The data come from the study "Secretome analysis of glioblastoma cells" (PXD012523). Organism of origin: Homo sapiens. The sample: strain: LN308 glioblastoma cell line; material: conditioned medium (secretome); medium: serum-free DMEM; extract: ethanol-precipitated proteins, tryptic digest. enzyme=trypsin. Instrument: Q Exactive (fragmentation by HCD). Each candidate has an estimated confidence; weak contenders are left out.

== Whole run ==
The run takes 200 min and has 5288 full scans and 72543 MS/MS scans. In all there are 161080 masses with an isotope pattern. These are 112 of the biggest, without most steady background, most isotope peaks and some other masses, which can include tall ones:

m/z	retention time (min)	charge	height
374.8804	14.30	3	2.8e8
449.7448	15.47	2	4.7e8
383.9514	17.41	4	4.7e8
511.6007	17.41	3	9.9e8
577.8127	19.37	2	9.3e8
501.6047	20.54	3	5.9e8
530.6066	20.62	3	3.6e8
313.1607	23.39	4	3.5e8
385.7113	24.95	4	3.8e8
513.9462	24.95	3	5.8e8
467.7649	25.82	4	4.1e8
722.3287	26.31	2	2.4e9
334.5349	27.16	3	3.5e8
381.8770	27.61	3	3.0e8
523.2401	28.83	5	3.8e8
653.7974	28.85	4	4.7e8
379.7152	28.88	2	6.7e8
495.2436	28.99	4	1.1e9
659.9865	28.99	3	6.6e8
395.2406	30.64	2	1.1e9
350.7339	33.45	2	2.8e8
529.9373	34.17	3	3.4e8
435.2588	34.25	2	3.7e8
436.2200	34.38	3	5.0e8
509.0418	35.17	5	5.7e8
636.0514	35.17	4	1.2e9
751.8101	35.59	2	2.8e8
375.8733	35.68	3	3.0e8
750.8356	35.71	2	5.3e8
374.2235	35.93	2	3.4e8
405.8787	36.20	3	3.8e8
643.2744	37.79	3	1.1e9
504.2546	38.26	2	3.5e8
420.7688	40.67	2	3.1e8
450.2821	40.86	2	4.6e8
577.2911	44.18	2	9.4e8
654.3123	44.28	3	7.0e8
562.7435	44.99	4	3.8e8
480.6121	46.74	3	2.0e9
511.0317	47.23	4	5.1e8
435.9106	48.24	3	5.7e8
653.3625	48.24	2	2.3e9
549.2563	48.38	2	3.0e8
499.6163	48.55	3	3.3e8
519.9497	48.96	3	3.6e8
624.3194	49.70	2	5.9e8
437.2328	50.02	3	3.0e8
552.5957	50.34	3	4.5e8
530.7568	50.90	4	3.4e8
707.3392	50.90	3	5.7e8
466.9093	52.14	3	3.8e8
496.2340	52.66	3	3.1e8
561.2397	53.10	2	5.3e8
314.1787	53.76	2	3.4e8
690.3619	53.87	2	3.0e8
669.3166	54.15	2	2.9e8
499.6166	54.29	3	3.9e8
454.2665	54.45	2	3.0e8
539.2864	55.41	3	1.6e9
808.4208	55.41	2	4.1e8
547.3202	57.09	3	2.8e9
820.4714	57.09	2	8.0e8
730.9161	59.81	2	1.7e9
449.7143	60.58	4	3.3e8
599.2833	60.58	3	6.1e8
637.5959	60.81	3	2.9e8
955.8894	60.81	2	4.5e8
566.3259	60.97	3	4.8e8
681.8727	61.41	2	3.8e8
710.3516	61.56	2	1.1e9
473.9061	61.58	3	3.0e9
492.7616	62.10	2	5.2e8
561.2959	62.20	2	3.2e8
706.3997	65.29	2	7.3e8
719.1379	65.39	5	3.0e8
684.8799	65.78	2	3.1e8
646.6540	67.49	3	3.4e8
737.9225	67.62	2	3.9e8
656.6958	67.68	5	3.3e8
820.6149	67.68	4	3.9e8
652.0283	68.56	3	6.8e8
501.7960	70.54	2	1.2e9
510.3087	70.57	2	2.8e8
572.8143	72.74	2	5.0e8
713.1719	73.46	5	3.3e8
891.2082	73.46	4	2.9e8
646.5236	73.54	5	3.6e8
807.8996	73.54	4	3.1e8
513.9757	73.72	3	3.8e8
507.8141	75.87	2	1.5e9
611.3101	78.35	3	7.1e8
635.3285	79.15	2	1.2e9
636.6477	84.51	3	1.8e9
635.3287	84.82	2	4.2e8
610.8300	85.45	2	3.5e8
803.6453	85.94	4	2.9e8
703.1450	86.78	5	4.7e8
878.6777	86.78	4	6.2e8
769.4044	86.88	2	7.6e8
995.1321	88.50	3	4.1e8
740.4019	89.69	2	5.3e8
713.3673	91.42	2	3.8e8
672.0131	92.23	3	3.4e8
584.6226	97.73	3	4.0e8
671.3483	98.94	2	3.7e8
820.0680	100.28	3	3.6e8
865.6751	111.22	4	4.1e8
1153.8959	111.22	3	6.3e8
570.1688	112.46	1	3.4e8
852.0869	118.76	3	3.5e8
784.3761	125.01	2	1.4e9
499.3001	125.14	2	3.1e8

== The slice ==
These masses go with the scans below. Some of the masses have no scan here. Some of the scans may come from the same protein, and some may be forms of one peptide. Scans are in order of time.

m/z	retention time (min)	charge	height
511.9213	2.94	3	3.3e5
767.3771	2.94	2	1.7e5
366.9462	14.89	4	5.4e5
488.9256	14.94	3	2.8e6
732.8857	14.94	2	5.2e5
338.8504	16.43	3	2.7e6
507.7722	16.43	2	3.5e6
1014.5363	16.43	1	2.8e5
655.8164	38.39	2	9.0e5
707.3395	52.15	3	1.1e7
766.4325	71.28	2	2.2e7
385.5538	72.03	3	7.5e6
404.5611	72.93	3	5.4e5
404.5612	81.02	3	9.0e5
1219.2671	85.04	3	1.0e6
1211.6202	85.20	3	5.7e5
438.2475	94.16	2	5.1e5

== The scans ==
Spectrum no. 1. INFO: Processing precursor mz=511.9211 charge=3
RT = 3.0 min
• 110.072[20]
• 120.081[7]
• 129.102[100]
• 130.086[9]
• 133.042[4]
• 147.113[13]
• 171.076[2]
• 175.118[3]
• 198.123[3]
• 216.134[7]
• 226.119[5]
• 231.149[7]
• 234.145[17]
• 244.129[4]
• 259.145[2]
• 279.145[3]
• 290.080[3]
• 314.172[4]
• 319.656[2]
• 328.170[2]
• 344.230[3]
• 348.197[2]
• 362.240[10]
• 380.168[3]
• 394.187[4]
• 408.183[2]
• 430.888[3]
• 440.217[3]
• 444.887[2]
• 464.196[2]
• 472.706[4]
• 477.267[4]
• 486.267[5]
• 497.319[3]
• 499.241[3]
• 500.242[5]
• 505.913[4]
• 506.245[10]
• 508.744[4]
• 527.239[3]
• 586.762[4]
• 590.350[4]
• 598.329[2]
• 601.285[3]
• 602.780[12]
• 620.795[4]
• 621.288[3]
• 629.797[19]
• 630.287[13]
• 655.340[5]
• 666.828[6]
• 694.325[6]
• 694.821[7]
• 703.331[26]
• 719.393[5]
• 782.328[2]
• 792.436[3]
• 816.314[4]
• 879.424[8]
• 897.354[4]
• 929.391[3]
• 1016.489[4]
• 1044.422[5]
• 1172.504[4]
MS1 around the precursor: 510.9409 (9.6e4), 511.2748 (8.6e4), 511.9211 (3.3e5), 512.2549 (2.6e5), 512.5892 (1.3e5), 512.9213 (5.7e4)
Marked peaks: y1 +K 147.113, y2 +S 234.145, y3 +K 362.240, y4 +D 477.267, y5 +I 590.350, y6 +E 719.393, y7 +C(cam) 879.424, y7++ 440.217, y8 +H 1016.489, y8++ 508.744, y10++ +GQ 601.285, y11++ +G 629.797, y12++ +F 703.331, b6++ 328.170, b7++ +C(cam) 408.183, b8++ +E 472.706, b10++ +ID 586.762, b12++ +KS 694.325, y1-H2O 129.102, y1-NH3 130.086, y2-H2O 216.134, y3-H2O 344.230, y11-H2O++ 620.795, y11-NH3++ 621.288, y12-NH3++ 694.821, b2-NH3 259.145, b6-NH3++ 319.656, b8-NH3++ 464.196, precursor-H2O+++ 505.913, precursor-NH3+++ 506.245, DK internal 244.129, C(cam)E internal 290.080, GGQH internal 380.168, immonium H 110.072, immonium F 120.081, immonium C(cam) 133.042
Possible identities:
  KFGGQHC(cam)EIDKSK	99%

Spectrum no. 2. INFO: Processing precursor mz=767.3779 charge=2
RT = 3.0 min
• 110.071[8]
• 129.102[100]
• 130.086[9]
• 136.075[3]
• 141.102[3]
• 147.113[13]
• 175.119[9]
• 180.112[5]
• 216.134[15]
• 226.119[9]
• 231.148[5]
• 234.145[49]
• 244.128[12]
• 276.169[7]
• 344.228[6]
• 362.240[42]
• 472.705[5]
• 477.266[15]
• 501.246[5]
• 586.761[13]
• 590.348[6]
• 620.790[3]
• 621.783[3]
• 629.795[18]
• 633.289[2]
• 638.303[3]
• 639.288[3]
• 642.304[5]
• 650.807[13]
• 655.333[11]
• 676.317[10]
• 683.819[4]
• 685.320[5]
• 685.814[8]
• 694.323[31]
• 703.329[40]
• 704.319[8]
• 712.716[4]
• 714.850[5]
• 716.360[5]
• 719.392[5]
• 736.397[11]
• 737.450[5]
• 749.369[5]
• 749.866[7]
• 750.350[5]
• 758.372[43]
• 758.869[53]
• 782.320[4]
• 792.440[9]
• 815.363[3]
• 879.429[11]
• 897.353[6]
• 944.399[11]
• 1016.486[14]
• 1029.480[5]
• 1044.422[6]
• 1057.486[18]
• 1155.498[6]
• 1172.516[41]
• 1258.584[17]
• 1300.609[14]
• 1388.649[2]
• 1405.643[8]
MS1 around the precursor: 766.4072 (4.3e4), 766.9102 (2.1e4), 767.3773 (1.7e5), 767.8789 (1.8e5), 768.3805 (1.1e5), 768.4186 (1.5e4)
Same neutral mass as scan 1, at another charge and at about the same time. Recurring here: that scan's y3, y4, y5, y6, y7, y8, y11++ and y12++.
Marked peaks: y1 +K 147.113, y2 +S 234.145, y3 +K 362.240, y4 +D 477.266, y5 +I 590.348, y6 +E 719.392, y7 +C(cam) 879.429, y8 +H 1016.486, y11 +GGQ 1258.584, y11++ 629.795, y12 +F 1405.643, y12++ 703.329, b2 +KF 276.169, b6 655.333, b7 +C(cam) 815.363, b8 +E 944.399, b8++ 472.705, b9 +I 1057.486, b10 +D 1172.516, b10++ 586.761, b11 +K 1300.609, b11++ 650.807, b12++ +S 694.323, y1-H2O 129.102, y1-NH3 130.086, y2-H2O 216.134, y3-H2O 344.228, y11-H2O++ 620.790, b5-NH3 501.246, b6-NH3 638.303, b10-NH3 1155.498, b12-H2O++ 685.320, b12-NH3++ 685.814, precursor-H2O++ 758.372, precursor-NH3++ 758.869, DK internal 244.128, immonium H 110.071
Possible identities:
  KFGGQHC(cam)EIDKSK	99%

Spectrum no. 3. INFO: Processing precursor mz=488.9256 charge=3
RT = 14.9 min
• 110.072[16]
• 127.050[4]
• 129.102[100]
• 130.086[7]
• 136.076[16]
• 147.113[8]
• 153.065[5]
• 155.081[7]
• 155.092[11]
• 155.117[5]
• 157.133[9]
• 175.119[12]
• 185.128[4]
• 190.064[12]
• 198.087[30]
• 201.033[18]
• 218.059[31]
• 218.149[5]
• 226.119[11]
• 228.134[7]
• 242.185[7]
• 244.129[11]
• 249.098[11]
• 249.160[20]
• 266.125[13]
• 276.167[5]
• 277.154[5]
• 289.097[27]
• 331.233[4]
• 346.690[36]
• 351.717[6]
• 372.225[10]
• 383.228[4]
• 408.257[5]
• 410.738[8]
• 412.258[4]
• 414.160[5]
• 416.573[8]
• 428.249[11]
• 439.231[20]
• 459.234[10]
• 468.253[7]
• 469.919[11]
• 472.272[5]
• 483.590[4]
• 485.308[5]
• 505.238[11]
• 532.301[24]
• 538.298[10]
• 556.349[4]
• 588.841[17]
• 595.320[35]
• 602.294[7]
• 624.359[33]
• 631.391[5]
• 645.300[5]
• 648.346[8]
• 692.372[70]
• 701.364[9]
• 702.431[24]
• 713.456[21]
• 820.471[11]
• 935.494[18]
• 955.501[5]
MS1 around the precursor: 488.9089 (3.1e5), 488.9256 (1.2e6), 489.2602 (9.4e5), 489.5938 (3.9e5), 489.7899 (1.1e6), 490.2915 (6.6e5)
Marked peaks: y1 +R 175.119, y2 +T 276.167, y3 +Y 439.231, y4 +V 538.298, y5 +G 595.320, y6 +P 692.372, y6++ 346.690, y7 +K 820.471, y7++ 410.738, y8 +D 935.494, y8++ 468.253, y9++ +K 532.301, y10++ +L 588.841, y11++ +A 624.359, y11+++ 416.573, y12+++ +C(cam) 469.919, b2 +GC(cam) 218.059, b3 +A 289.097, b6 +LKD 645.300, a2 190.064, PG internal 155.081, AL-CO internal 157.133, AL internal 185.128, LK internal 242.185, KD internal 244.129, KDK internal 372.225, ALKD internal 428.249, LKDK internal 485.308, immonium Y 136.076
Possible identities:
  GC(cam)ALKDKPGVYTR	99%

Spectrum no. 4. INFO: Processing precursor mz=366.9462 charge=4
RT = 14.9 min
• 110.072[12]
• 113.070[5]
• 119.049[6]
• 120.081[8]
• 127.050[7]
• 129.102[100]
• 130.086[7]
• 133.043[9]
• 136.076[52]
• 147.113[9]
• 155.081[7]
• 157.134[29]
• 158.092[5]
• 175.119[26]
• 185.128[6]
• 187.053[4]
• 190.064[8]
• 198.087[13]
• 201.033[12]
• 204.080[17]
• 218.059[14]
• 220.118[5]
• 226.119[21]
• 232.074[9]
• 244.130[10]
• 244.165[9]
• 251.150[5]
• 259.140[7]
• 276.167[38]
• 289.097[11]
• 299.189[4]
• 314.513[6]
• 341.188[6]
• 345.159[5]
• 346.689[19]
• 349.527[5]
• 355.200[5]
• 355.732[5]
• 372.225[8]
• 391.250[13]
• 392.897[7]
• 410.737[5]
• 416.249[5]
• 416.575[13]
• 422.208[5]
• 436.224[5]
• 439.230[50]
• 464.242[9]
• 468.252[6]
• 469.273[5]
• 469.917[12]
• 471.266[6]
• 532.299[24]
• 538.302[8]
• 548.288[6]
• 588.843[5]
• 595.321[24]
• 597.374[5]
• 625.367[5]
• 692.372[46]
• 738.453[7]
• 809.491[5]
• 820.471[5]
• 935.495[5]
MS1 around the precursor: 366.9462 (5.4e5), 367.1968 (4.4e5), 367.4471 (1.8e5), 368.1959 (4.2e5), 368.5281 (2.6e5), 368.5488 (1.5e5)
Same neutral mass as scan 3, at another charge and at about the same time. Shared peaks include that scan's y7, y7++, y8, y8++, y9++, y10++, y11+++ and y12+++.
Marked peaks: y1 +R 175.119, y2 +T 276.167, y3 +Y 439.230, y3++ 220.118, y4 +V 538.302, y5 +G 595.321, y6 +P 692.372, y6++ 346.689, y7 +K 820.471, y7++ 410.737, y8 +D 935.495, y8++ 468.252, y9++ +K 532.299, y9+++ 355.200, y10++ +L 588.843, y10+++ 392.897, y11+++ +A 416.575, y12+++ +C(cam) 469.917, b2 +GC(cam) 218.059, b3 +A 289.097, b9++ 464.242, y1-NH3 158.092, y2-NH3 259.140, y3-NH3 422.208, a2 190.064, PG internal 155.081, AL-CO internal 157.134, AL internal 185.128, C(cam)A-CO internal 204.080, C(cam)A internal 232.074, KD internal 244.130, C(cam)AL internal 345.159, KDK internal 372.225, immonium C(cam) 133.043, immonium Y 136.076
Possible identities:
  GC(cam)ALKDKPGVYTR	99%

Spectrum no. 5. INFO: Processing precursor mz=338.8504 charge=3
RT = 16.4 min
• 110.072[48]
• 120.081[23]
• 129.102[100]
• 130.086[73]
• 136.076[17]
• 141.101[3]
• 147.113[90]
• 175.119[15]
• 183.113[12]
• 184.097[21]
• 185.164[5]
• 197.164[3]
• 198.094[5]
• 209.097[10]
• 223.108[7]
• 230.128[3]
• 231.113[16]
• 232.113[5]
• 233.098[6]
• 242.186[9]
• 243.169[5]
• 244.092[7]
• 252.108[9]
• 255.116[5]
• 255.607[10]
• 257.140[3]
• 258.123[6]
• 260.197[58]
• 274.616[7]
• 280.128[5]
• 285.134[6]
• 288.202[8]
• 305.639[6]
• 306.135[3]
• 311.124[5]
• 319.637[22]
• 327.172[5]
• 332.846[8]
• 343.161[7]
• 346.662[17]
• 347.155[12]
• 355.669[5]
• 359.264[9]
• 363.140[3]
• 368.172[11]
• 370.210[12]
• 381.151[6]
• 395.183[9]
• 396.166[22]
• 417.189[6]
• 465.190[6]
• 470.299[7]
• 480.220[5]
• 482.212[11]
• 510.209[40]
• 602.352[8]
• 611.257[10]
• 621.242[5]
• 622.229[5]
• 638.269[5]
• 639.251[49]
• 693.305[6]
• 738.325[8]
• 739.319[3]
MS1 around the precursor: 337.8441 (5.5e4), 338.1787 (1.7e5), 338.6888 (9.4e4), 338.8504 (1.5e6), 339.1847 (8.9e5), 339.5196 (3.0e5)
Marked peaks: y1 +K 147.113, y2 +L 260.197, y3 +V 359.264, y5 +NE 602.352, y6++ +H 370.210, y1-H2O 129.102, y1-NH3 130.086, y2-H2O 242.186, y2-NH3 243.169, y4-H2O 470.299, b2-H2O 258.123, b3-H2O 395.183, b3-NH3 396.166, b3-H2O++ 198.094, b4-NH3 510.209, b4-H2O++ 255.116, b4-NH3++ 255.607, b5-H2O 638.269, b5-NH3 639.251, b5-H2O++ 319.637, b6-NH3 738.325, precursor-H2O+++ 332.846, NE internal 244.092, HN internal 252.108, FH-CO internal 257.140, FH internal 285.134, NEV internal 343.161, HNE-H2O internal 363.140, HNE internal 381.151, HNEV internal 480.220, immonium H 110.072, immonium F 120.081
Possible identities:
  QFHNEVLK	99%

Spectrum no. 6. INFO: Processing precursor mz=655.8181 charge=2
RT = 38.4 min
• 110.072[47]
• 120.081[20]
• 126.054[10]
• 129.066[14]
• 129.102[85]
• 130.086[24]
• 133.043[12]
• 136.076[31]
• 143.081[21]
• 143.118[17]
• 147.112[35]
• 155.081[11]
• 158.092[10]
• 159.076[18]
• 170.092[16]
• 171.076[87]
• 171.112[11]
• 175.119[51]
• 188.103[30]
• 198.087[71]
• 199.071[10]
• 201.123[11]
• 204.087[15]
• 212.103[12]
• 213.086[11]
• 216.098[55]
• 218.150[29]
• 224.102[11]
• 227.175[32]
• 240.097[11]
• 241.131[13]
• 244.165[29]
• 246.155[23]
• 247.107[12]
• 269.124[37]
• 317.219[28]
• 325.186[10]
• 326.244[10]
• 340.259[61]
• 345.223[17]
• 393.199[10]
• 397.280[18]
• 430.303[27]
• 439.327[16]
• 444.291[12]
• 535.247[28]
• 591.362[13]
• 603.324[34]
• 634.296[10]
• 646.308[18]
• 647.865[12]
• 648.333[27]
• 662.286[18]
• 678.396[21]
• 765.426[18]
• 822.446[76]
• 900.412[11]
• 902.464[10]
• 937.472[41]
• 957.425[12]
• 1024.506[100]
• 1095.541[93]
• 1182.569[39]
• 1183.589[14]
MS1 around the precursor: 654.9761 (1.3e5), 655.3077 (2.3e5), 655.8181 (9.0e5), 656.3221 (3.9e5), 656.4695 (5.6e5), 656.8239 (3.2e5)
Marked peaks: y1 +R 175.119, y2 +A 246.155, y3 +V 345.223, y4 +V 444.291, y5 +F 591.362, y6 +S 678.396, y7 +S 765.426, y8 +G 822.446, y9 +D 937.472, y10 +S 1024.506, y11 +A 1095.541, y12 +S 1182.569, b1 +(cam)-A 129.066, b2 +S 216.098, y1-NH3 158.092, b2-H2O 198.087, b3-H2O 269.124, a2 188.103, VA-CO internal 143.118, SA internal 159.076, VA internal 171.112, immonium F 120.081
Possible identities:
  (cam)-ASASDGSSFVVAR	90%

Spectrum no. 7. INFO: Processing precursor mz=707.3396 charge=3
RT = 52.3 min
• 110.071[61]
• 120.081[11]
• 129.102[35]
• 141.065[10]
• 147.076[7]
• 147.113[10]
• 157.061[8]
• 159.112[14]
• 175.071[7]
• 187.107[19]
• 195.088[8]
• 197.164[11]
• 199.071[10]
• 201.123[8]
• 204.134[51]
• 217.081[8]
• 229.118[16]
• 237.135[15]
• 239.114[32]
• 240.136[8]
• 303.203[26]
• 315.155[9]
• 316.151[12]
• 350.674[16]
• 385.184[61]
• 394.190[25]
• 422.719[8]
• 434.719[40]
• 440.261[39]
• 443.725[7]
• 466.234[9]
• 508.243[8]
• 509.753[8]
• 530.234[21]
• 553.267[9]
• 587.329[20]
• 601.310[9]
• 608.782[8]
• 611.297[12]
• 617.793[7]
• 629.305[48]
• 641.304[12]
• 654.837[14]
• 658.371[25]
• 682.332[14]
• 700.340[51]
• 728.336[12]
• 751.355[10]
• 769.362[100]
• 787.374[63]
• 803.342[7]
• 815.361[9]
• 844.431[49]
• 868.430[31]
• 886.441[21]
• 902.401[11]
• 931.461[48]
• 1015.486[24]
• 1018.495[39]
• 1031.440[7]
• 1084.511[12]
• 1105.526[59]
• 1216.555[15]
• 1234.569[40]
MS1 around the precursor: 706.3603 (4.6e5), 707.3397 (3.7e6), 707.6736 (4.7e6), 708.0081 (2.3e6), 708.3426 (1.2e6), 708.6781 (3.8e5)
Marked peaks: y1 +K 147.113, y2 +G 204.134, y3 +V 303.203, y4 +H 440.261, y5 +F 587.329, y6 +A 658.371, y8 +GE 844.431, y8++ 422.719, y9 +S 931.461, y9++ 466.234, y10 +S 1018.495, y10++ 509.753, y11 +S 1105.526, y11++ 553.267, y12 +E 1234.569, y12++ 617.793, b2 +HT 239.114, b5 +FSG 530.234, b6 +V 629.305, b6++ 315.155, b7 +A 700.340, b7++ 350.674, b8 +S 787.374, b8++ 394.190, b9 +V 886.441, b9++ 443.725, b10 +E 1015.486, b10++ 508.243, y1-H2O 129.102, y2-NH3 187.107, y12-H2O 1216.555, y12-H2O++ 608.782, b6-H2O 611.297, b7-H2O 682.332, b8-H2O 769.362, b8-H2O++ 385.184, b9-H2O 868.430, b9-H2O++ 434.719, b11-H2O 1084.511, a6 601.310, SS-CO internal 147.076, SS-H2O internal 157.061, SS internal 175.071, ES-H2O internal 199.071, VE-CO internal 201.123, ES internal 217.081, VE internal 229.118, HV internal 237.135, SVE internal 316.151, immonium H 110.071, immonium F 120.081
Possible identities:
  HTFSGVASVESSSGEAFHVGK	99%

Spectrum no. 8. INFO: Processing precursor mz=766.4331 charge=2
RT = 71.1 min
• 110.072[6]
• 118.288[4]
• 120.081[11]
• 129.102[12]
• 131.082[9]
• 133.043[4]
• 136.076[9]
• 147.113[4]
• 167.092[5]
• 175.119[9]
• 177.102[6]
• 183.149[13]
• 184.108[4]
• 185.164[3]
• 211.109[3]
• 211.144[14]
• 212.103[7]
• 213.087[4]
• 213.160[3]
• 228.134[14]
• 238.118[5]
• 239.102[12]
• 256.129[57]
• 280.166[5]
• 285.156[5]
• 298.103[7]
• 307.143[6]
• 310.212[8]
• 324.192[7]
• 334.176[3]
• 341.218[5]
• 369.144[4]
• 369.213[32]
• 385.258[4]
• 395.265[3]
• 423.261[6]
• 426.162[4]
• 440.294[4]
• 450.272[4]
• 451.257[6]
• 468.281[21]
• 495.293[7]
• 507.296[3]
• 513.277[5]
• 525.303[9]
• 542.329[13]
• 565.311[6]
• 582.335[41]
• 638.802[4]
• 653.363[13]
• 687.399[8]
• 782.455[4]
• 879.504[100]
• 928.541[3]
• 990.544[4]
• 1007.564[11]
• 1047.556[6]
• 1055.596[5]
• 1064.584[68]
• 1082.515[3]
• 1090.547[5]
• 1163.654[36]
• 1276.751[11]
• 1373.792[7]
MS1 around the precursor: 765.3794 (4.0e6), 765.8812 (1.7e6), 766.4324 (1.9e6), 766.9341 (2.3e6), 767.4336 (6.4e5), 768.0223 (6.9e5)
Marked peaks: y1 +R 175.119, y6 582.335, y8 +SI 782.455, y9 +P 879.504, y10 +Q 1007.564, y11 +G 1064.584, y12 +V 1163.654, y14 +PI 1373.792, y14++ 687.399, b2 +(cam)-TP 256.129, b3 +I 369.213, b4 +V 468.281, b5 +G 525.303, b6 +Q 653.363, y6-NH3 565.311, y10-NH3 990.544, y11-NH3 1047.556, b2-H2O 238.118, b4-H2O 450.272, b5-H2O 507.296, a1 131.082, a2 228.134, a3 341.218, PI-CO internal 183.149, IV-CO internal 185.164, PI internal 211.144, PGG internal 212.103, IV internal 213.160, VGQ internal 285.156, PIV internal 310.212, PIVGQ internal 495.293
Possible identities:
  (cam)-TPIVGQPSIPGGPVR	80%

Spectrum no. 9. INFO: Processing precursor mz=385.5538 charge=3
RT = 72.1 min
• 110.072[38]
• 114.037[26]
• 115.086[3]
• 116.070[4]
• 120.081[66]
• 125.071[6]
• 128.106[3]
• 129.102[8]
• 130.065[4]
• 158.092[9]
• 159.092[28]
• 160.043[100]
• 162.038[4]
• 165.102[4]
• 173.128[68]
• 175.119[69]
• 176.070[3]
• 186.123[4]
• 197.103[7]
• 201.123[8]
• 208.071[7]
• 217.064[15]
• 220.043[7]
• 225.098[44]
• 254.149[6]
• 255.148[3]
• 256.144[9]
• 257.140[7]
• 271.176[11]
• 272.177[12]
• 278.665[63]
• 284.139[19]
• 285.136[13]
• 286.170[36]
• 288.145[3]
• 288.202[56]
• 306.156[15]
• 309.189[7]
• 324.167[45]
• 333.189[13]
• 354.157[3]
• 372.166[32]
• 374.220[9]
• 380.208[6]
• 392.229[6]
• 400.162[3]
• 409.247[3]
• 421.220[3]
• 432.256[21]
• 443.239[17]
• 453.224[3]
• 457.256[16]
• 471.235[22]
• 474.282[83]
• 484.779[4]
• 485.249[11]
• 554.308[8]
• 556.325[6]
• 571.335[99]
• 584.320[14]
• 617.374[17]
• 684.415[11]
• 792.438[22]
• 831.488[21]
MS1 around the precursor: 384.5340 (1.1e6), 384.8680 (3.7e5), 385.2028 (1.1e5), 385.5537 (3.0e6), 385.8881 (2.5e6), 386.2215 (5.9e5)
Marked peaks: y1 +R 175.119, y2 +I 288.202, y3 +W 474.282, y4 +P 571.335, y4++ 286.170, y5 +L 684.415, y6 +F 831.488, y7++ +H 484.779, b3 +VSH 324.167, b4 +F 471.235, b5 +L 584.320, y1-NH3 158.092, y2-NH3 271.176, y3-NH3 457.256, y4-NH3 554.308, b3-H2O 306.156, b4-H2O 453.224, a4 443.239, a5 556.325, SH-CO internal 197.103, SH internal 225.098, PW-CO internal 256.144, HF-CO internal 257.140, PW internal 284.139, HF internal 285.136, SHF-H2O internal 354.157, SHF internal 372.166, SHFL internal 485.249, immonium H 110.072, immonium F 120.081, immonium W 159.092
Possible identities:
  VSHFLPWIR	99%

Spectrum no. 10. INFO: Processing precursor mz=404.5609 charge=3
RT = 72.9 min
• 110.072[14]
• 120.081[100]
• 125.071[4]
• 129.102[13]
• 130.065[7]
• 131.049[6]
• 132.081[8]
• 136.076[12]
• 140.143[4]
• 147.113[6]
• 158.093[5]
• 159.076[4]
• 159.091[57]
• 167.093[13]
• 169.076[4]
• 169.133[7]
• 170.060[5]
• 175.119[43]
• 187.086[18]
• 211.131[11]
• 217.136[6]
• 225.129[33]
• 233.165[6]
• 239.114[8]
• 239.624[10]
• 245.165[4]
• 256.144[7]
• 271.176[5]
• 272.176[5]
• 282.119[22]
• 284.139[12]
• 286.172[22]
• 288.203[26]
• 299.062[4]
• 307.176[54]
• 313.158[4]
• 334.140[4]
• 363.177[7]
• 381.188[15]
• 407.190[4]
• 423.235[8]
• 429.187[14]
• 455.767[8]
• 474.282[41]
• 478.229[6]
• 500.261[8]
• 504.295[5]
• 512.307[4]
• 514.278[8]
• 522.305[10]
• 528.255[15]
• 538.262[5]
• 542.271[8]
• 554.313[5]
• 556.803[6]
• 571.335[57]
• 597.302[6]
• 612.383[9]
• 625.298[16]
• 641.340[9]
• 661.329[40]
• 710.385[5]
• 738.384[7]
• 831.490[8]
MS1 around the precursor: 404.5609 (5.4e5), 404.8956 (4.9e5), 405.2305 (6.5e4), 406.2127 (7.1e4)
Compared with scan 9, this peptide measures about 57.02 Da heavier. The peaks in common include scan 9's y1, y2, y3, y4, y4++ and y6. Shifted by that mass: scan 9's b3 to 381.188, b4 to 528.255, b5 to 641.340.
Marked peaks: y1 +R 175.119, y2 +I 288.203, y3 +W 474.282, y4 +P 571.335, y4++ 286.172, y6 +FL 831.490, y8++ +SH(cam) 556.803, b3 +VSH(cam) 381.188, b4 +F 528.255, b5 +L 641.340, y1-NH3 158.093, y2-NH3 271.176, y4-NH3 554.313, b3-H2O 363.177, a4 500.261, PW-CO internal 256.144, SH(cam) internal 282.119, PW internal 284.139, SH(cam)F internal 429.187, SH(cam)FL internal 542.271, immonium H 110.072, immonium F 120.081, immonium W 159.091
Possible identities:
  VSH(cam)FLPWIR	65%
  (cam)-VSHFLPWIR	5%
Same sequence; the site is what is uncertain.

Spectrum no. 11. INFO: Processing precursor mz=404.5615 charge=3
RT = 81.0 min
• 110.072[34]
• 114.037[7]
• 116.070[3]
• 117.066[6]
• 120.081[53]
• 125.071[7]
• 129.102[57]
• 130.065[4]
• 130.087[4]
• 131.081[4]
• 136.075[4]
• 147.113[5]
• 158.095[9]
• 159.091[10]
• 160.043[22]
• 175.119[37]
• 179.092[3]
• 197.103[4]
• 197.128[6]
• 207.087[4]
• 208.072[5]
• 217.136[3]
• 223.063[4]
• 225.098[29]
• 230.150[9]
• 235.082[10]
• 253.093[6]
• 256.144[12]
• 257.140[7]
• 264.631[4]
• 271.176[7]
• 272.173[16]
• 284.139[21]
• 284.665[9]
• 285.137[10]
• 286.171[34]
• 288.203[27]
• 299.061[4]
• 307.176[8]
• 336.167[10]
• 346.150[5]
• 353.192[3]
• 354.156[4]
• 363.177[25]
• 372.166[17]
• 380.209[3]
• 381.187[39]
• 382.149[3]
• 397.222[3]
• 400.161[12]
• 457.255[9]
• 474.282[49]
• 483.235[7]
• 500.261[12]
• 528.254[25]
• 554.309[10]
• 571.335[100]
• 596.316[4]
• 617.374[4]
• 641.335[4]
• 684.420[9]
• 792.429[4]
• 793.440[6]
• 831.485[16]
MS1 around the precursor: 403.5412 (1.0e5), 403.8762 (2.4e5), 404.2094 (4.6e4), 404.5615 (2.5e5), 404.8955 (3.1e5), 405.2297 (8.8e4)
Relative to scan 9, the neutral mass is about 57.02 Da heavier. The peaks in common include that scan's y1, y2, y3, y4, y4++, y5 and y6. Moved by the same mass: scan 9's b3 to 381.187, b4 to 528.254, b5 to 641.335.
Marked peaks: y1 +R 175.119, y2 +I 288.203, y3 +W 474.282, y4 +P 571.335, y4++ 286.171, y5 +L 684.420, y6 +F 831.485, b3 +(cam)-VSH 381.187, b4 +F 528.254, b4++ 264.631, b5 +L 641.335, y2-NH3 271.176, y3-NH3 457.255, y4-NH3 554.309, b3-H2O 363.177, a1 129.102, a3 353.192, a4 500.261, SH-CO internal 197.103, SH-H2O internal 207.087, SH internal 225.098, PW-CO internal 256.144, HF-CO internal 257.140, PW internal 284.139, HF internal 285.137, SHF-H2O internal 354.156, SHF internal 372.166, LPW internal 397.222, immonium H 110.072, immonium F 120.081, immonium W 159.091
Possible identities:
  (cam)-VSHFLPWIR	60%
  VSH(cam)FLPWIR	15%
Same sequence; the site is what is uncertain.

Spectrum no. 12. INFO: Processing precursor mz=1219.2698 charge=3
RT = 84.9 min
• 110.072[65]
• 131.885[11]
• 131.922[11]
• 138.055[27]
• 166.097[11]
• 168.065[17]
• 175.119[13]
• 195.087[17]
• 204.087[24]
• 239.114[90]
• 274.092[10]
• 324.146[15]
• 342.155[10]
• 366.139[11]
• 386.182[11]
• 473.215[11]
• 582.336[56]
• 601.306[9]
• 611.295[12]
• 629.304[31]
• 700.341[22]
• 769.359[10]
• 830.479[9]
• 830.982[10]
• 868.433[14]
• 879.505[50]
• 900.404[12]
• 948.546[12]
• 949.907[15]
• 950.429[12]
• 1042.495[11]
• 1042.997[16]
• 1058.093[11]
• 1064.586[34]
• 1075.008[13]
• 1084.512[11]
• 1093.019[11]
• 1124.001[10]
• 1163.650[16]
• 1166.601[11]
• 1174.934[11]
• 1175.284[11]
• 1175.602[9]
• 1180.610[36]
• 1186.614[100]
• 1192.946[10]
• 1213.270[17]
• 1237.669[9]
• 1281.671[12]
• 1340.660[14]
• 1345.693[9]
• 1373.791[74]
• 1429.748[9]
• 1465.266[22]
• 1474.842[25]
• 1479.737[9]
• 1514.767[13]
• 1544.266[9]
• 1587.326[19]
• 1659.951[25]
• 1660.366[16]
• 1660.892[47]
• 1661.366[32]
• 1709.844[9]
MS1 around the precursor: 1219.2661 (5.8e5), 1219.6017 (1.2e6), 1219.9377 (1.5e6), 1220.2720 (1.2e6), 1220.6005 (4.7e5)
Against scan 7, the neutral mass is about 1535.79 Da heavier. Shared peaks include scan 7's b2, b6 and b7.
Marked peaks: y1 +R 175.119, y6 582.336, y9 +PSI 879.505, y11 +GQ 1064.586, y12 +V 1163.650, y14 +PI 1373.791, y15 +T 1474.842, y17 +GK 1659.951, y17++ 830.479, y19++ +HV 948.546, y25++ 1237.669, y27++ +ES 1345.693, b2 +HT 239.114, b3 +F 386.182, b4 +S 473.215, b6 +GV 629.304, b7 +A 700.341, y29-H3PO4++ 1429.748, y30-H3PO4++ 1465.266, y34-H3PO4++ 1660.366, b6-H2O 611.295, b8-H3PO4 769.359, b9-H3PO4 868.433, b11-H3PO4 1084.512, b18-H3PO4++ 900.404, b21-H3PO4++ 1042.495, b22-H3PO4++ 1093.019, a6 601.306, precursor-H3PO4+++ 1186.614, precursor-H2O+++ 1213.270, immonium H 110.072, y17++ M+1 830.982, b21-H3PO4++ M+1 1042.997
Possible identities:
  HTFSGVAS(ph)VESSSGEAFHVGKTPIVGQPSIPGGPVR	80%
  HTFSGVASVES(ph)SSGEAFHVGKTPIVGQPSIPGGPVR	10%
Same sequence; the site is what is uncertain.

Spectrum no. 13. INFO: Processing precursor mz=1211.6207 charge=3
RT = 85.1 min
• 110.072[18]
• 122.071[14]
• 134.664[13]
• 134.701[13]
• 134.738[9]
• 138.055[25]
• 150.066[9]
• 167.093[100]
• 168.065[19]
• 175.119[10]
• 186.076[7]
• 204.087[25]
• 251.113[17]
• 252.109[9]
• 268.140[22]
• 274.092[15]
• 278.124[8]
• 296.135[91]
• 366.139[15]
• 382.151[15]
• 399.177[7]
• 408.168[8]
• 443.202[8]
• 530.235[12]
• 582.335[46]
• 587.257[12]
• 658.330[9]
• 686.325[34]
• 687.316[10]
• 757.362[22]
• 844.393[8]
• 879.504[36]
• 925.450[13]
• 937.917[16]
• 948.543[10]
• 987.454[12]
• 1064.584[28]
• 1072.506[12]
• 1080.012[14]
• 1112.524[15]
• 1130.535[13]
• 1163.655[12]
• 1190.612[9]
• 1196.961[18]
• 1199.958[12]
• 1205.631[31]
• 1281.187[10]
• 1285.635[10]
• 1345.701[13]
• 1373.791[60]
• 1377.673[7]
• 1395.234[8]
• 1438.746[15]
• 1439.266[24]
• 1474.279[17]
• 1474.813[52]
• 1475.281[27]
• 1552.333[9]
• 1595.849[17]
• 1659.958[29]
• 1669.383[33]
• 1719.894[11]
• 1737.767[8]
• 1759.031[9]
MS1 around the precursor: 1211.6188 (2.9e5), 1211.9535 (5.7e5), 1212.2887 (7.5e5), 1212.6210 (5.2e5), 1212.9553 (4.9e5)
Marked peaks: y1 +R 175.119, y6 582.335, y9 +PSI 879.504, y11 +GQ 1064.584, y12 +V 1163.655, y14 +PI 1373.791, y17 +GKT 1659.958, y18 +V 1759.031, y19++ +H 948.543, y26++ 1281.187, y27++ +E 1345.701, y28++ +V 1395.234, y29++ +S 1438.746, y30++ +A 1474.279, y35++ 1719.894, b2 +H(cam)T 296.135, b3 +F 443.202, b4 +S 530.235, b5 +G 587.257, b6 +V 686.325, b7 +A 757.362, b8 +S 844.393, b10 +VE 1072.506, b17 1737.767, b18++ +H 937.917, b19++ +V 987.454, b21++ +GK 1080.012, b22++ +T 1130.535, b27++ 1377.673, b2-H2O 278.124, b9-H2O 925.450, a1 167.093, a2 268.140, a6 658.330, immonium H 110.072
Possible identities:
  H(cam)TFSGVASVESSSGEAFHVGKTPIVGQPSIPGGPVR	55%
  (cam)-HTFSGVASVESSSGEAFHVGKTPIVGQPSIPGGPVR	30%
Same sequence; the site is what is uncertain.

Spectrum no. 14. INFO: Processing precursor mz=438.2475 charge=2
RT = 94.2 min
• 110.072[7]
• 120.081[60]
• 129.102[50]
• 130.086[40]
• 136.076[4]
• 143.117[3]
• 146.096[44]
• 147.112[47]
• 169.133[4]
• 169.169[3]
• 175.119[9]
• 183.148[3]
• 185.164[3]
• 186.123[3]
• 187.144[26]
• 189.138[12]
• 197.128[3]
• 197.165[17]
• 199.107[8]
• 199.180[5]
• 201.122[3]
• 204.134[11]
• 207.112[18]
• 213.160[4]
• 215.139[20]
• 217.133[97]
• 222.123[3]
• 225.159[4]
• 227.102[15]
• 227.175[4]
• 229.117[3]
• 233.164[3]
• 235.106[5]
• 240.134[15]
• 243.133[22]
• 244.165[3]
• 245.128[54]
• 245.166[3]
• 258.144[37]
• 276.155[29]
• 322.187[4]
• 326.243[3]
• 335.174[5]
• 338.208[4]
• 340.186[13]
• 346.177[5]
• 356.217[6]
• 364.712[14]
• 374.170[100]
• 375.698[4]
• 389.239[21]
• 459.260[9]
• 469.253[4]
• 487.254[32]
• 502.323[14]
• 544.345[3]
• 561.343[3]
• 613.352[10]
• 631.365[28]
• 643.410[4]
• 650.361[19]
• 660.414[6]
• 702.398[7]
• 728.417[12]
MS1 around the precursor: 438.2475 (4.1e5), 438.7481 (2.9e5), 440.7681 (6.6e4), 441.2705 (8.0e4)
Marked peaks: y1 +K 147.112, y2 +E 276.155, y3 +I 389.239, y4 +I 502.323, y5 +E 631.365, y6 +A 702.398, b2 +(+26)-FA 245.128, b3 +E 374.170, b4 +I 487.254, y1-H2O 129.102, y1-NH3 130.086, y2-H2O 258.144, y5-H2O 613.352, a1 146.096, a2 217.133, a3 346.177, a4 459.260, II-CO internal 199.180, EI-CO internal 215.139, II internal 227.175, EI internal 243.133, EII-H2O internal 338.208, EII internal 356.217, immonium F 120.081
Possible identities:
  (+26)-FAEIIEK	85%

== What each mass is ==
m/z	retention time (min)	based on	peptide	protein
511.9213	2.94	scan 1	KFGGQHC(cam)EIDKSK	PLAU
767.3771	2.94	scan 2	KFGGQHC(cam)EIDKSK	PLAU
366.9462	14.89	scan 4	GC(cam)ALKDKPGVYTR	PLAU
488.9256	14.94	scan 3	GC(cam)ALKDKPGVYTR	PLAU
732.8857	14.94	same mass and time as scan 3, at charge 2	GC(cam)ALKDKPGVYTR	PLAU
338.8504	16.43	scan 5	QFHNEVLK	GLIPR2
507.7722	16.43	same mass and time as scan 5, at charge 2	QFHNEVLK	GLIPR2
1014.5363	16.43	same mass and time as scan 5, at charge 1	QFHNEVLK	GLIPR2
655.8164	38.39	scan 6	(cam)-ASASDGSSFVVAR	GLIPR2
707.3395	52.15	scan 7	HTFSGVASVESSSGEAFHVGK	AHSG of Bos taurus, a contaminant
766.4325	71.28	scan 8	(cam)-TPIVGQPSIPGGPVR (uncertain)	AHSG of Bos taurus, a contaminant, if the peptide is right
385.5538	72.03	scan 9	VSHFLPWIR	PLAU
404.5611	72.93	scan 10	VSH(cam)FLPWIR (uncertain)	PLAU, if the peptide is right
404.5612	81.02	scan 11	(cam)-VSHFLPWIR (uncertain)	PLAU, if the peptide is right
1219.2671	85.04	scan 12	HTFSGVAS(ph)VESSSGEAFHVGKTPIVGQPSIPGGPVR (site uncertain)	AHSG of Bos taurus, a contaminant
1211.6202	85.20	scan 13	H(cam)TFSGVASVESSSGEAFHVGKTPIVGQPSIPGGPVR (site uncertain)	AHSG of Bos taurus, a contaminant
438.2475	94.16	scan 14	(+26)-FAEIIEK	LAP3

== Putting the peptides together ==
- Scans 1, 2, 3, 4 and 9: 3 peptides of Urokinase-type plasminogen activator (PLAU, P00749). These scans cover residues 56-68 and 399-420 of its 431 residues. Scans 10 and 11 may belong here too.
- Scans 5 and 6: 2 peptides of Golgi-associated plant pathogenesis-related protein 1 (GLIPR2, Q9H4G4). These scans cover residues 8-15 and 120-132 of its 154 residues.
- Scans 7, 12 and 13: 2 peptides of Alpha-2-HS-glycoprotein (AHSG, P12763, Bos taurus), a common contaminant. These scans cover residues 313-348 of its 359 residues. Scan 8 may belong here too.